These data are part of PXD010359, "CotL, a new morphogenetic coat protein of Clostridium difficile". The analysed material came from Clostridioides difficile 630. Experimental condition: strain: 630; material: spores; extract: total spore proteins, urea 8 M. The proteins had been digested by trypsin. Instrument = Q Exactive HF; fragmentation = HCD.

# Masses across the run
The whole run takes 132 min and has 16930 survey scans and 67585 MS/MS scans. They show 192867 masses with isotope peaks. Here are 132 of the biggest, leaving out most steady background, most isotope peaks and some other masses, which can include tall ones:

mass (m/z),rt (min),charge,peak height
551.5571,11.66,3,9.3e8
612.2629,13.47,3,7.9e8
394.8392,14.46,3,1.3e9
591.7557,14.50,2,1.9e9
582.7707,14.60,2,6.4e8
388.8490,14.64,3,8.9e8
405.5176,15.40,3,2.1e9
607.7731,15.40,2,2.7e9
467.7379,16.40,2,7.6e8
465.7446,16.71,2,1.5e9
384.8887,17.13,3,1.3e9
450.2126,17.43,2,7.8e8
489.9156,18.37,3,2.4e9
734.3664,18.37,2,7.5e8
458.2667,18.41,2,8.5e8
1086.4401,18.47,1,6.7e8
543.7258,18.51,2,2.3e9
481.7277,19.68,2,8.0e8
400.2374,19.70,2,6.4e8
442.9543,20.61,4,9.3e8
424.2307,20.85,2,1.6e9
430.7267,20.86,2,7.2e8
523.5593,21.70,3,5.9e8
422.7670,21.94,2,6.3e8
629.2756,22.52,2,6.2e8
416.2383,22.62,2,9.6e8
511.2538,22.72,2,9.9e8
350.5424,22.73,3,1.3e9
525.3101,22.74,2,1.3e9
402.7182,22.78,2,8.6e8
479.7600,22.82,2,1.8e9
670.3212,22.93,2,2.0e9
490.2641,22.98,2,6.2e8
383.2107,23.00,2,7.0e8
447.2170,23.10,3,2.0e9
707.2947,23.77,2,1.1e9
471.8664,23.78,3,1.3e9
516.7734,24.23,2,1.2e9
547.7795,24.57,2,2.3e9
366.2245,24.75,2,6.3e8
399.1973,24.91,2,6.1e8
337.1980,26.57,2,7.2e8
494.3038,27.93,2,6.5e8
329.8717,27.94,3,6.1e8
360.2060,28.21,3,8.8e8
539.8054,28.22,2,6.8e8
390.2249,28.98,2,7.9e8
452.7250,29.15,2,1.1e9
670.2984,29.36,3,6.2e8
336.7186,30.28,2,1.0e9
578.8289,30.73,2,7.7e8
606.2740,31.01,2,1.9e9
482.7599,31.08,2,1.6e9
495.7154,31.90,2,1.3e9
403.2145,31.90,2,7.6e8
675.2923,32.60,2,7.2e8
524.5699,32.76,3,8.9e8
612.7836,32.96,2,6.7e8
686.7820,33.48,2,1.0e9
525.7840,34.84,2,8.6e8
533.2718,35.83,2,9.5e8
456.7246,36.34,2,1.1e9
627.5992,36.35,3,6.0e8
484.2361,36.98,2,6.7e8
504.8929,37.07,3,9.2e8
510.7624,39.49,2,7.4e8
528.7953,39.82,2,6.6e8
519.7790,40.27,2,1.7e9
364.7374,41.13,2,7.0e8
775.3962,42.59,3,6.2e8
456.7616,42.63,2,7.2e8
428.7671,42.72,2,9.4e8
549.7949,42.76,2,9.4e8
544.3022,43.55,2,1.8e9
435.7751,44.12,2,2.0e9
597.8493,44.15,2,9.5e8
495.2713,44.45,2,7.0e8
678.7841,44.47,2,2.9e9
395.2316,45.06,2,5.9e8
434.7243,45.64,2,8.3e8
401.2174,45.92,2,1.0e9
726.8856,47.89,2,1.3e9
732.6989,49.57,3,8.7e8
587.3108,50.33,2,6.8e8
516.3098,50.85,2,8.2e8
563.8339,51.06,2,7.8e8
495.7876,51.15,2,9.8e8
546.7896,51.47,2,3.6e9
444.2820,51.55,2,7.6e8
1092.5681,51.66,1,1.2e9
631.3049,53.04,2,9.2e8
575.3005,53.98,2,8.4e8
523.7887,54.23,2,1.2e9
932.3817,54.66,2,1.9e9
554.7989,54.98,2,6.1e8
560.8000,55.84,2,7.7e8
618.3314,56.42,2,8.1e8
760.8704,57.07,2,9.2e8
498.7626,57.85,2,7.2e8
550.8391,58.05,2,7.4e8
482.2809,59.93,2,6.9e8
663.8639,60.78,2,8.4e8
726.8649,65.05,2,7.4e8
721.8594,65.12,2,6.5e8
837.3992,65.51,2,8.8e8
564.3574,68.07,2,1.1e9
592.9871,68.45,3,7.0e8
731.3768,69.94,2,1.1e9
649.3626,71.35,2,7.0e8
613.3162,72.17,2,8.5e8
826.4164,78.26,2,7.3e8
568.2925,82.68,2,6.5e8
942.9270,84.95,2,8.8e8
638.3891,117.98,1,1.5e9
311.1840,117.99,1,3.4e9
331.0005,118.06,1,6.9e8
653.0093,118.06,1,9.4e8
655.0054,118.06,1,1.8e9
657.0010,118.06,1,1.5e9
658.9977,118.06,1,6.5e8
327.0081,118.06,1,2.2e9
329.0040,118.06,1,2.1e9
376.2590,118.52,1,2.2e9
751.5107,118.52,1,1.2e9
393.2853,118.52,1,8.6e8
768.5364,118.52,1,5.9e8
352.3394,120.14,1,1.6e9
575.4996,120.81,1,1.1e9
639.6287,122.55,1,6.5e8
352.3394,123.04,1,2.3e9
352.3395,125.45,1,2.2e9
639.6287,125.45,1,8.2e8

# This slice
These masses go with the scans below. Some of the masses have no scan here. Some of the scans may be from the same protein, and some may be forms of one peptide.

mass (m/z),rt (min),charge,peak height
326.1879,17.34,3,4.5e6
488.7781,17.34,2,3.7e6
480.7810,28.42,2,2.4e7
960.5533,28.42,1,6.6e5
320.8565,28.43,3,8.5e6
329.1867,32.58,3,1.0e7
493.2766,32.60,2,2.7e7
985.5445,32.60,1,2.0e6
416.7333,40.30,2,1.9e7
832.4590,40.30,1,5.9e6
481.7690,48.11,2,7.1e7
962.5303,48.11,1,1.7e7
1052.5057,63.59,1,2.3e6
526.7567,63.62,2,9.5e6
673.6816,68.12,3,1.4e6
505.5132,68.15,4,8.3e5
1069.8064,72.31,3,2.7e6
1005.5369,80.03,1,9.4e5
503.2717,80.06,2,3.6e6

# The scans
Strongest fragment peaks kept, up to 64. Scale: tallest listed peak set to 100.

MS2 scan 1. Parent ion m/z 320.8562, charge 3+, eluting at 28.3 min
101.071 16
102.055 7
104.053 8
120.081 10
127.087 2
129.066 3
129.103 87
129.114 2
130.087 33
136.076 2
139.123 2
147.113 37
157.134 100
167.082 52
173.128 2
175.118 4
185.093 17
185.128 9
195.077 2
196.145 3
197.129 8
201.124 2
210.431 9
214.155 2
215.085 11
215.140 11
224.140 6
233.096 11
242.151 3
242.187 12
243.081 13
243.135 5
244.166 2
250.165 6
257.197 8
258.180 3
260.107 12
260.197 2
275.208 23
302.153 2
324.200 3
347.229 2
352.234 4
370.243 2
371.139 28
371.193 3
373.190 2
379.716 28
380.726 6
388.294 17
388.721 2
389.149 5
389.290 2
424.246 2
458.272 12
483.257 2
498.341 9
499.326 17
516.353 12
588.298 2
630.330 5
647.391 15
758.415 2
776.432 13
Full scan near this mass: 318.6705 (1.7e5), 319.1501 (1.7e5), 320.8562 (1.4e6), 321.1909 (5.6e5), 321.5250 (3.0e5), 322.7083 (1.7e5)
Assigned peaks:
147.11  y1 +K
275.21  y2 +K
388.29  y3 +L
516.35  y4 +Q
647.39  y5 +M
324.20  y5++
776.43  y6 +E
388.72  y6++
185.13  b2 +AI
129.10  y1-H2O
130.09  y1-NH3
257.20  y2-H2O
258.18  y2-NH3
498.34  y4-H2O
499.33  y4-NH3
250.17  y4-NH3++
758.42  y6-H2O
379.72  y6-H2O++
157.13  a2
214.16  int(QL-CO)
215.14  int(IE-CO)
242.15  int(QL)
242.19  int(LK)
243.14  int(IE)
260.11  int(MQ)
370.24  int(QLK)
371.14  int(EMQ-H2O)
373.19  int(MQL)
389.15  int(EMQ)
101.07  imm Q
102.06  imm E
104.05  imm M
Putative peptide: AIEMQLKK [99%]

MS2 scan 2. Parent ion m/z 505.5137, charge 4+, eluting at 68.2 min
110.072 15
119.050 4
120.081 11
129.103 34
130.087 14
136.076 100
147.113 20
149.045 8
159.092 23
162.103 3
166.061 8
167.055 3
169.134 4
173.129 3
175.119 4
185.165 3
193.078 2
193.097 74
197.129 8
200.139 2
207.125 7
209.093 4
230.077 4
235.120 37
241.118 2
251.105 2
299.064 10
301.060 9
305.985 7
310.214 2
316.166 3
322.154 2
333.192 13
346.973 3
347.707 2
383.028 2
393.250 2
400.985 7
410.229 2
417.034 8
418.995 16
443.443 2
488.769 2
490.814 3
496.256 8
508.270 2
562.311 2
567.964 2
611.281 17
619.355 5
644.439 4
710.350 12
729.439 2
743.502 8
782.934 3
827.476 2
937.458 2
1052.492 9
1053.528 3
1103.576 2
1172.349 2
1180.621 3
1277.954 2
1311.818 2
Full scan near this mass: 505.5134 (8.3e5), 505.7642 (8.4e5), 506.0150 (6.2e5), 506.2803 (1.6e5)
Assigned peaks:
147.11  y1 +K
333.19  y2 +W
496.26  y3 +Y
611.28  y4 +D
710.35  y5 +V
1052.49  y8 +DNI
782.93  y13++
567.96  y14+++ +H
129.10  y1-H2O
130.09  y1-NH3
316.17  y2-NH3
193.10  a2
207.13  int(PH-CO)
230.08  int(DN)
235.12  int(PH)
322.15  int(PHS)
619.36  int(PHSIAL)
110.07  imm H
136.08  imm Y
159.09  imm W
Putative peptide: GYPHSIALKDNIVDYWK [99%]

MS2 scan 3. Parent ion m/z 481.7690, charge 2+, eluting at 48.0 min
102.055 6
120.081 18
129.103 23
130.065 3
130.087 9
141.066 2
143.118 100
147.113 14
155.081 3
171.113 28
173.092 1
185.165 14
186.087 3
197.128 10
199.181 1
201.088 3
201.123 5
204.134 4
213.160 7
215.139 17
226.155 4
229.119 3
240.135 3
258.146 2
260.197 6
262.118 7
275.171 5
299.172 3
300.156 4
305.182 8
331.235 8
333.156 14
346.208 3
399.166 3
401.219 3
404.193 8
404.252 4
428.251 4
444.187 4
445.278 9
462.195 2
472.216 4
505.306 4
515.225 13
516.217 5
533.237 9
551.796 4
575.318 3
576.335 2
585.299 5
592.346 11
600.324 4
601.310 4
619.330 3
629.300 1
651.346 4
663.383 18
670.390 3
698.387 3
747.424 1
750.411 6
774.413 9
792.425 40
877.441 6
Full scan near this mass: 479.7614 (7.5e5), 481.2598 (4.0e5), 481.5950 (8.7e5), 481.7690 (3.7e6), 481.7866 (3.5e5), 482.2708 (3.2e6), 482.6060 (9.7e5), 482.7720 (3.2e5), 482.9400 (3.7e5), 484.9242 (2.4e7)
Assigned peaks:
147.11  y1 +K
260.20  y2 +L
331.24  y3 +A
445.28  y4 +N
592.35  y5 +F
663.38  y6 +A
792.43  y7 +E
171.11  b2 +AV
300.16  b3 +E
129.10  y1-H2O
130.09  y1-NH3
428.25  y4-NH3
575.32  y5-NH3
774.41  y7-H2O
143.12  a2
173.09  int(EA-CO)
186.09  int(NA)
201.09  int(EA)
201.12  int(VE-CO)
229.12  int(VE)
262.12  int(FN)
299.17  int(NAL)
333.16  int(AFN)
404.19  int(AFNA)
102.06  imm E
120.08  imm F
Putative peptide: AVEAFNALK [99%]
Another precursor seems to contribute: RADELIKEITEK, 3+, precursor 482.27. Ions: b4 472.22, b5 585.30, y5 619.33, b6 698.39, y6 747.42

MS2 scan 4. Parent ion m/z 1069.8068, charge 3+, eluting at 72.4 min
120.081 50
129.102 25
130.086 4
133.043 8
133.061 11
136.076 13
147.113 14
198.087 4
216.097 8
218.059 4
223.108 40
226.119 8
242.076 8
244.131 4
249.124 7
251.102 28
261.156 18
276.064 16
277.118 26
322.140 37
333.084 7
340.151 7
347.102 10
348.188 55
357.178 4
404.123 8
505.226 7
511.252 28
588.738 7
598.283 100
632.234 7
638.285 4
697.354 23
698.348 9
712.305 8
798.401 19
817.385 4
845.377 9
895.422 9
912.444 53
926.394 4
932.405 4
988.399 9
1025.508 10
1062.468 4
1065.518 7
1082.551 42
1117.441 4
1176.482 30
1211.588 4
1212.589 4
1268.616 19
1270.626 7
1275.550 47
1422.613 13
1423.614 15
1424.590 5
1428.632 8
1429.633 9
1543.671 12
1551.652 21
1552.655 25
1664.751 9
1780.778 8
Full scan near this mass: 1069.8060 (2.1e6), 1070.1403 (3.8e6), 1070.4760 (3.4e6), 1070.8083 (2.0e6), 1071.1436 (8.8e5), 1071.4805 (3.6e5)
Assigned peaks:
147.11  y1 +K
261.16  y2 +N
348.19  y3 +S
511.25  y4 +Y
598.28  y5 +S
697.35  y6 +V
798.40  y7 +T
912.44  y8 +N
1082.55  y10 +GI
1211.59  y11 +E
1268.62  y12 +G
1428.63  y13 +C(cam)
1543.67  y14 +D
251.10  b2 +SY
322.14  b3 +A
845.38  b8
932.41  b9 +S
1176.48  b11 +ED
588.74  b11++
1275.55  b12 +V
638.29  b12++
1422.61  b13 +F
1551.65  b14 +E
1664.75  b15 +I
129.10  y1-H2O
130.09  y1-NH3
244.13  y2-NH3
895.42  y8-NH3
1065.52  y10-NH3
223.11  a2
817.39  a8
198.09  int(NT-H2O)
216.10  int(NT)
218.06  int(C(cam)G)
249.12  int(FE-CO)
276.06  int(DC(cam))
277.12  int(FE)
333.08  int(DC(cam)G)
347.10  int(C(cam)GE)
357.18  int(GEGI)
404.12  int(C(cam)GEG)
505.23  int(FEID)
120.08  imm F
133.04  imm C(cam)
136.08  imm Y
1212.59  y11 13C
1423.61  b13 13C
1429.63  y13 13C
1552.66  b14 13C
Putative peptide: SYAIESGHSEDVFEIDC(cam)GEGINTVSYSNK [99%]

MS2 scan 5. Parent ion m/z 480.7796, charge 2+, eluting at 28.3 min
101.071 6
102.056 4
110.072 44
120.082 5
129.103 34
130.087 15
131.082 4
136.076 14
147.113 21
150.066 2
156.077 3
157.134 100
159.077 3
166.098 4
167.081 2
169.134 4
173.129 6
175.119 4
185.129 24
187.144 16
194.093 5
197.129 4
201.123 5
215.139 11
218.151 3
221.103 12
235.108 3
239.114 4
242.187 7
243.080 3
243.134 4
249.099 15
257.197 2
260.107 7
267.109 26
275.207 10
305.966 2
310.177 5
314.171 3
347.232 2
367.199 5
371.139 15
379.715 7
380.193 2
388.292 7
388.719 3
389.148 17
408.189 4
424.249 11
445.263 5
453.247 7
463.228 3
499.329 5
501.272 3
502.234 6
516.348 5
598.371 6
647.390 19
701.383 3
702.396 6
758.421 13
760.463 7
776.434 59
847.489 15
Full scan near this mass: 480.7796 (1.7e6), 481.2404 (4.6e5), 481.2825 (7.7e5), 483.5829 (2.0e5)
The same neutral mass as scan 1, in a different charge state and at about the same time. Recurring here: scan 1's b2, y1, y2, y3, y4, y5, y6 and y6++.
Assigned peaks:
147.11  y1 +K
275.21  y2 +K
388.29  y3 +L
516.35  y4 +Q
647.39  y5 +M
776.43  y6 +E
388.72  y6++
445.26  y7++ +I
185.13  b2 +AI
314.17  b3 +E
129.10  y1-H2O
130.09  y1-NH3
257.20  y2-H2O
499.33  y4-NH3
758.42  y6-H2O
379.72  y6-H2O++
157.13  a2
215.14  int(IE-CO)
242.19  int(LK)
243.13  int(IE)
260.11  int(MQ)
371.14  int(EMQ-H2O)
389.15  int(EMQ)
502.23  int(IEMQ)
101.07  imm Q
102.06  imm E
Putative peptide: AIEMQLKK [99%]

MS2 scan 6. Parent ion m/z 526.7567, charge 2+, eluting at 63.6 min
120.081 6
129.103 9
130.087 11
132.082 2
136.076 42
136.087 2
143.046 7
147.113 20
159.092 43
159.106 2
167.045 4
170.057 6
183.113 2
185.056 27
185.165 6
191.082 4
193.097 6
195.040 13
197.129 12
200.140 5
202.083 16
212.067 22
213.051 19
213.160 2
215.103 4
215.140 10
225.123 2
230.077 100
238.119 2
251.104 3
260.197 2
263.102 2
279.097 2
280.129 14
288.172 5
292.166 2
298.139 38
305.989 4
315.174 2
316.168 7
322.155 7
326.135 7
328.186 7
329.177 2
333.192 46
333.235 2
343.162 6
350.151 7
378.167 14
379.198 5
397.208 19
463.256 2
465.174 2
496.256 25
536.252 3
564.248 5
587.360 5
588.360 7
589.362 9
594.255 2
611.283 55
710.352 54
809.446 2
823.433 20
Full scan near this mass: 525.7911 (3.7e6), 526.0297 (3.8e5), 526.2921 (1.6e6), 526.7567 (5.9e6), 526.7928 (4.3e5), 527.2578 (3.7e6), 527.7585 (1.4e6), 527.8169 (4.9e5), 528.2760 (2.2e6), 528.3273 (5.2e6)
Relative to scan 2, this peptide measures about 966.53 Da lighter. Shared peaks include scan 2's y1, y2, y3, y4 and y5.
Assigned peaks:
147.11  y1 +K
333.19  y2 +W
496.26  y3 +Y
611.28  y4 +D
710.35  y5 +V
823.43  y6 +I
230.08  b2 +DN
343.16  b3 +I
129.10  y1-H2O
130.09  y1-NH3
316.17  y2-NH3
594.26  y4-NH3
212.07  b2-H2O
213.05  b2-NH3
326.14  b3-NH3
202.08  a2
185.17  int(IV-CO)
213.16  int(IV)
215.10  int(VD)
251.10  int(DY-CO)
279.10  int(DY)
322.16  int(YW-CO)
328.19  int(IVD)
350.15  int(YW)
378.17  int(VDY)
465.17  int(DYW)
564.25  int(VDYW)
136.08  imm Y
159.09  imm W
Putative peptide: DNIVDYWK [99%]

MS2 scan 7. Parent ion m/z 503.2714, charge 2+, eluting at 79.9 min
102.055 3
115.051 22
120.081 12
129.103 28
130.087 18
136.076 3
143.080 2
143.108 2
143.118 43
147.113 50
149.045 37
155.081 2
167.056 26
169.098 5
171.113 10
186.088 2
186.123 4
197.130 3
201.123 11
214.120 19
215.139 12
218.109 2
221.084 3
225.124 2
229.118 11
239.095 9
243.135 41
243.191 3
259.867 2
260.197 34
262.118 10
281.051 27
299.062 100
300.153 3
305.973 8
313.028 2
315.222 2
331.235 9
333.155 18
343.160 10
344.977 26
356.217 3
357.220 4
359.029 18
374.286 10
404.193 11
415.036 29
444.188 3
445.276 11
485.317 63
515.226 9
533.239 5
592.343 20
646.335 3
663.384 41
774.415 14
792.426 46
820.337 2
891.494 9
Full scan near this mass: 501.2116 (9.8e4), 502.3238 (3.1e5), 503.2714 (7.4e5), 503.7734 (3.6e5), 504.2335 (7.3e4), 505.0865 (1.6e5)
Against scan 3, this peptide measures about 43.00 Da heavier. Recurring here: that scan's y1, y2, y3, y4, y5, y6 and y7. Shifted by that mass: scan 3's b2 to 214.12, b3 to 343.16.
Assigned peaks:
147.11  y1 +K
260.20  y2 +L
331.24  y3 +A
445.28  y4 +N
592.34  y5 +F
663.38  y6 +A
792.43  y7 +E
891.49  y8 +V
115.05  b1 +(carb)-A
214.12  b2 +V
343.16  b3 +E
129.10  y1-H2O
130.09  y1-NH3
774.42  y7-H2O
186.12  a2
300.15  int(VEA)
333.16  int(AFN)
404.19  int(AFNA)
102.06  imm E
120.08  imm F
Putative peptide: (carb)-AVEAFNALK [85%]

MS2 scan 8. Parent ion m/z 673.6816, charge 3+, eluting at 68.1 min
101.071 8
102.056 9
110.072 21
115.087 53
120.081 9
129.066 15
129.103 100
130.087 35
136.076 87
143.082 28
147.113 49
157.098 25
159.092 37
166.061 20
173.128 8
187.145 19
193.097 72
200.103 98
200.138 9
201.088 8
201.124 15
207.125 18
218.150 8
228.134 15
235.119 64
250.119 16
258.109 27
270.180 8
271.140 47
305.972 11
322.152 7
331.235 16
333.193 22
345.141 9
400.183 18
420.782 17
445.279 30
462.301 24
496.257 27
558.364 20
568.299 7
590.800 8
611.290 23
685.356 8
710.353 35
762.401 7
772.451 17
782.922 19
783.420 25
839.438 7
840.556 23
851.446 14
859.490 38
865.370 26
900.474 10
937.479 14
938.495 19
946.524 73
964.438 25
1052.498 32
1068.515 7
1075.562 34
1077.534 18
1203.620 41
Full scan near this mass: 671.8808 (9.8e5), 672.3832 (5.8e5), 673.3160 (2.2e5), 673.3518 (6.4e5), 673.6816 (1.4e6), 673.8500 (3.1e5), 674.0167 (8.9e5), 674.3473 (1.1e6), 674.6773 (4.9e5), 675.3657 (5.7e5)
Same neutral mass as scan 2, in a different charge state and at about the same time. Shared peaks include that scan's y1, y2, y3, y4, y5, y8 and y13++.
Assigned peaks:
147.11  y1 +K
333.19  y2 +W
496.26  y3 +Y
611.29  y4 +D
710.35  y5 +V
937.48  y7 +NI
1052.50  y8 +D
590.80  y9++ +K
782.92  y13++
851.45  y14++ +H
839.44  b8
762.40  b14++
129.10  y1-H2O
130.09  y1-NH3
193.10  a2
322.15  int(PHS)
110.07  imm H
136.08  imm Y
159.09  imm W
783.42  y13++ 13C
Putative peptide: GYPHSIALKDNIVDYWK [99%]

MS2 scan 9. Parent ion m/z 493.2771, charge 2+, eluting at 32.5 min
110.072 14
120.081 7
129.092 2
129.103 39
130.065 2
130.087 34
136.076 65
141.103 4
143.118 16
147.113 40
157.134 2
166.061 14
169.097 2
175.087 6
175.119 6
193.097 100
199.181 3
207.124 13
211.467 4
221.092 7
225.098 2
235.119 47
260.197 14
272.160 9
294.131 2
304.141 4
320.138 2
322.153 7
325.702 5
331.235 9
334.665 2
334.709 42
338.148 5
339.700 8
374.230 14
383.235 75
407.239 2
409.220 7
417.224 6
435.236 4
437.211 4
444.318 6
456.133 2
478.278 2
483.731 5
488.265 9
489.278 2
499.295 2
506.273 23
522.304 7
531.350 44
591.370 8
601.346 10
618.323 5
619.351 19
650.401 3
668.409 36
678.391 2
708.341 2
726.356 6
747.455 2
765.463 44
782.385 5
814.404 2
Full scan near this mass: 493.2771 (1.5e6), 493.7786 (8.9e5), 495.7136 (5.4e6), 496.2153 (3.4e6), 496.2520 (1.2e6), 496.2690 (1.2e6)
Assigned peaks:
147.11  y1 +K
260.20  y2 +L
331.24  y3 +A
444.32  y4 +I
531.35  y5 +S
668.41  y6 +H
334.71  y6++
765.46  y7 +P
383.24  y7++
221.09  b2 +GY
726.36  b7
129.10  y1-H2O
130.09  y1-NH3
650.40  y6-H2O
325.70  y6-H2O++
747.46  y7-H2O
374.23  y7-H2O++
708.34  b7-H2O
193.10  a2
207.12  int(PH-CO)
225.10  int(HS)
235.12  int(PH)
272.16  int(SIA)
304.14  int(PHS-H2O)
322.15  int(PHS)
409.22  int(HSIA)
435.24  int(PHSI)
506.27  int(PHSIA)
110.07  imm H
136.08  imm Y
Putative peptide: GYPHSIALK [99%]

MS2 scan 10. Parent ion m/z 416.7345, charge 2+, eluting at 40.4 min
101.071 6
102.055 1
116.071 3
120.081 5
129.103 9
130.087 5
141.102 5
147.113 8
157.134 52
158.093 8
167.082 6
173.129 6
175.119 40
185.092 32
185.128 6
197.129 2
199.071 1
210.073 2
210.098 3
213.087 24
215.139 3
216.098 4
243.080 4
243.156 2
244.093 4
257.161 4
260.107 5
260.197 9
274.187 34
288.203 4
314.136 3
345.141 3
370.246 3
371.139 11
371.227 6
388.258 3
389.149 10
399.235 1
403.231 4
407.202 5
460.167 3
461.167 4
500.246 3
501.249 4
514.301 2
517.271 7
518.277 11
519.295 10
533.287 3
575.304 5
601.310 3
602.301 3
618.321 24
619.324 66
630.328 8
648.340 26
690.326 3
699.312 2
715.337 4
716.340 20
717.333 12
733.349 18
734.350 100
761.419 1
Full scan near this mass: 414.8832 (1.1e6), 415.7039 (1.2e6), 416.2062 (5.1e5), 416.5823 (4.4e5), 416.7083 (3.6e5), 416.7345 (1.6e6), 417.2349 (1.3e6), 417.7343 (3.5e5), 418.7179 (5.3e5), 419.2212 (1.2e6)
Compared with scan 5, the neutral mass is about 128.09 Da lighter. Recurring here: scan 5's b2 and y1. Shifted by that mass: that scan's y3 to 260.20 (y2 here), y4 to 388.26 (y3 here), y5 to 519.30 (y4 here), y6 to 648.34 (y5 here).
Assigned peaks:
147.11  y1 +K
260.20  y2 +L
388.26  y3 +Q
519.30  y4 +M
648.34  y5 +E
761.42  y6 +I
185.13  b2 +AI
129.10  y1-H2O
130.09  y1-NH3
370.25  y3-H2O
371.23  y3-NH3
630.33  y5-H2O
157.13  a2
101.07  imm Q
102.06  imm E
Putative peptide: AIEMQLK [98%]

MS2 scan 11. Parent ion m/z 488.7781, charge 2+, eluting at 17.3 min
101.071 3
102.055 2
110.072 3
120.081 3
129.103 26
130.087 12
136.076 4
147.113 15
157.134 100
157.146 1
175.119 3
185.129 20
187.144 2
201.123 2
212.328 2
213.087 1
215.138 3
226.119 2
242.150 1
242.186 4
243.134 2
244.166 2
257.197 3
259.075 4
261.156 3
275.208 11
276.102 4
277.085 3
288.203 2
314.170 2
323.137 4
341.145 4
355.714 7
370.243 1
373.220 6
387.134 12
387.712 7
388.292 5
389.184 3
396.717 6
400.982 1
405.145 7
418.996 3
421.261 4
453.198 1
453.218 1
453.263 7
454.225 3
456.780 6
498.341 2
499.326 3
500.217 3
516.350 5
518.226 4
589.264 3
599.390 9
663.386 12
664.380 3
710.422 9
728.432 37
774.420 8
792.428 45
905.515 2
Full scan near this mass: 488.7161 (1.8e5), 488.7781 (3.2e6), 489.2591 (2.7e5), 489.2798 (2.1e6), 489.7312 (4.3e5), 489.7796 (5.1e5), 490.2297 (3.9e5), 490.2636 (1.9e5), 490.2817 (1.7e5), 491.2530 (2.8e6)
Against scan 1, this peptide measures about 15.99 Da heavier. Shared peaks include that scan's b2, y1, y2, y3 and y4. Moved by the same mass, divided by the ion's charge: scan 1's y5 to 663.39, y6 to 792.43, y6++ to 396.72.
Assigned peaks:
147.11  y1 +K
275.21  y2 +K
388.29  y3 +L
516.35  y4 +Q
663.39  y5 +M(ox)
792.43  y6 +E
396.72  y6++
905.52  y7 +I
453.26  y7++
185.13  b2 +AI
314.17  b3 +E
589.26  b5 +M(ox)Q
129.10  y1-H2O
130.09  y1-NH3
257.20  y2-H2O
498.34  y4-H2O
499.33  y4-NH3
599.39  y5-CH4SO
728.43  y6-CH4SO
774.42  y6-H2O
387.71  y6-H2O++
421.26  y7-CH4SO++
157.13  a2
456.78  parent-CH4SO++
215.14  int(IE-CO)
242.15  int(QL)
242.19  int(LK)
243.13  int(IE)
259.08  int(EM(ox)-H2O)
276.10  int(M(ox)Q)
277.09  int(EM(ox))
370.24  int(QLK)
387.13  int(EM(ox)Q-H2O)
389.18  int(M(ox)QL)
405.15  int(EM(ox)Q)
518.23  int(IEM(ox)Q)
101.07  imm Q
102.06  imm E
Putative peptide: AIEM(ox)QLKK [99%]

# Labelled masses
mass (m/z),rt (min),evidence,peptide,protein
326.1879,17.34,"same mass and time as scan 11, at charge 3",AIEM(ox)QLKK,Pyridoxal phosphate-dependent transferase (Q182I8)
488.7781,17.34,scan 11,AIEM(ox)QLKK,Pyridoxal phosphate-dependent transferase (Q182I8)
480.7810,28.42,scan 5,AIEMQLKK,Pyridoxal phosphate-dependent transferase (Q182I8)
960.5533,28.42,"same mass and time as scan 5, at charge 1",AIEMQLKK,Pyridoxal phosphate-dependent transferase (Q182I8)
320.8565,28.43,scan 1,AIEMQLKK,Pyridoxal phosphate-dependent transferase (Q182I8)
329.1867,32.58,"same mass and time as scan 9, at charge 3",GYPHSIALK,Pyridoxal phosphate-dependent transferase (Q182I8)
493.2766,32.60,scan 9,GYPHSIALK,Pyridoxal phosphate-dependent transferase (Q182I8)
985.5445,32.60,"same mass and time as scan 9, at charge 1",GYPHSIALK,Pyridoxal phosphate-dependent transferase (Q182I8)
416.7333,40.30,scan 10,AIEMQLK,Pyridoxal phosphate-dependent transferase (Q182I8)
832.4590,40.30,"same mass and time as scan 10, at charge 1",AIEMQLK,Pyridoxal phosphate-dependent transferase (Q182I8)
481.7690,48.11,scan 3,AVEAFNALK,Pyridoxal phosphate-dependent transferase (Q182I8)
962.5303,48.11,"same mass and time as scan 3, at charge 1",AVEAFNALK,Pyridoxal phosphate-dependent transferase (Q182I8)
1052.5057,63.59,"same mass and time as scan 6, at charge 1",DNIVDYWK,Pyridoxal phosphate-dependent transferase (Q182I8)
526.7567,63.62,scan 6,DNIVDYWK,Pyridoxal phosphate-dependent transferase (Q182I8)
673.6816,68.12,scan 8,GYPHSIALKDNIVDYWK,Pyridoxal phosphate-dependent transferase (Q182I8)
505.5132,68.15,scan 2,GYPHSIALKDNIVDYWK,Pyridoxal phosphate-dependent transferase (Q182I8)
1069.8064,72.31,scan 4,SYAIESGHSEDVFEIDC(cam)GEGINTVSYSNK,Pyridoxal phosphate-dependent transferase (Q182I8)
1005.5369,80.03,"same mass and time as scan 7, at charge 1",(carb)-AVEAFNALK,Pyridoxal phosphate-dependent transferase (Q182I8)
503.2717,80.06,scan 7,(carb)-AVEAFNALK,Pyridoxal phosphate-dependent transferase (Q182I8)

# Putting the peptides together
- Scans 1, 2, 3, 4, 5, 6, 7, 8, 9, 10 and 11: 7 peptides of Pyridoxal phosphate-dependent transferase (CD630_25020, Q182I8). These scans cover residues 8-53 and 59-75 of its 367 residues.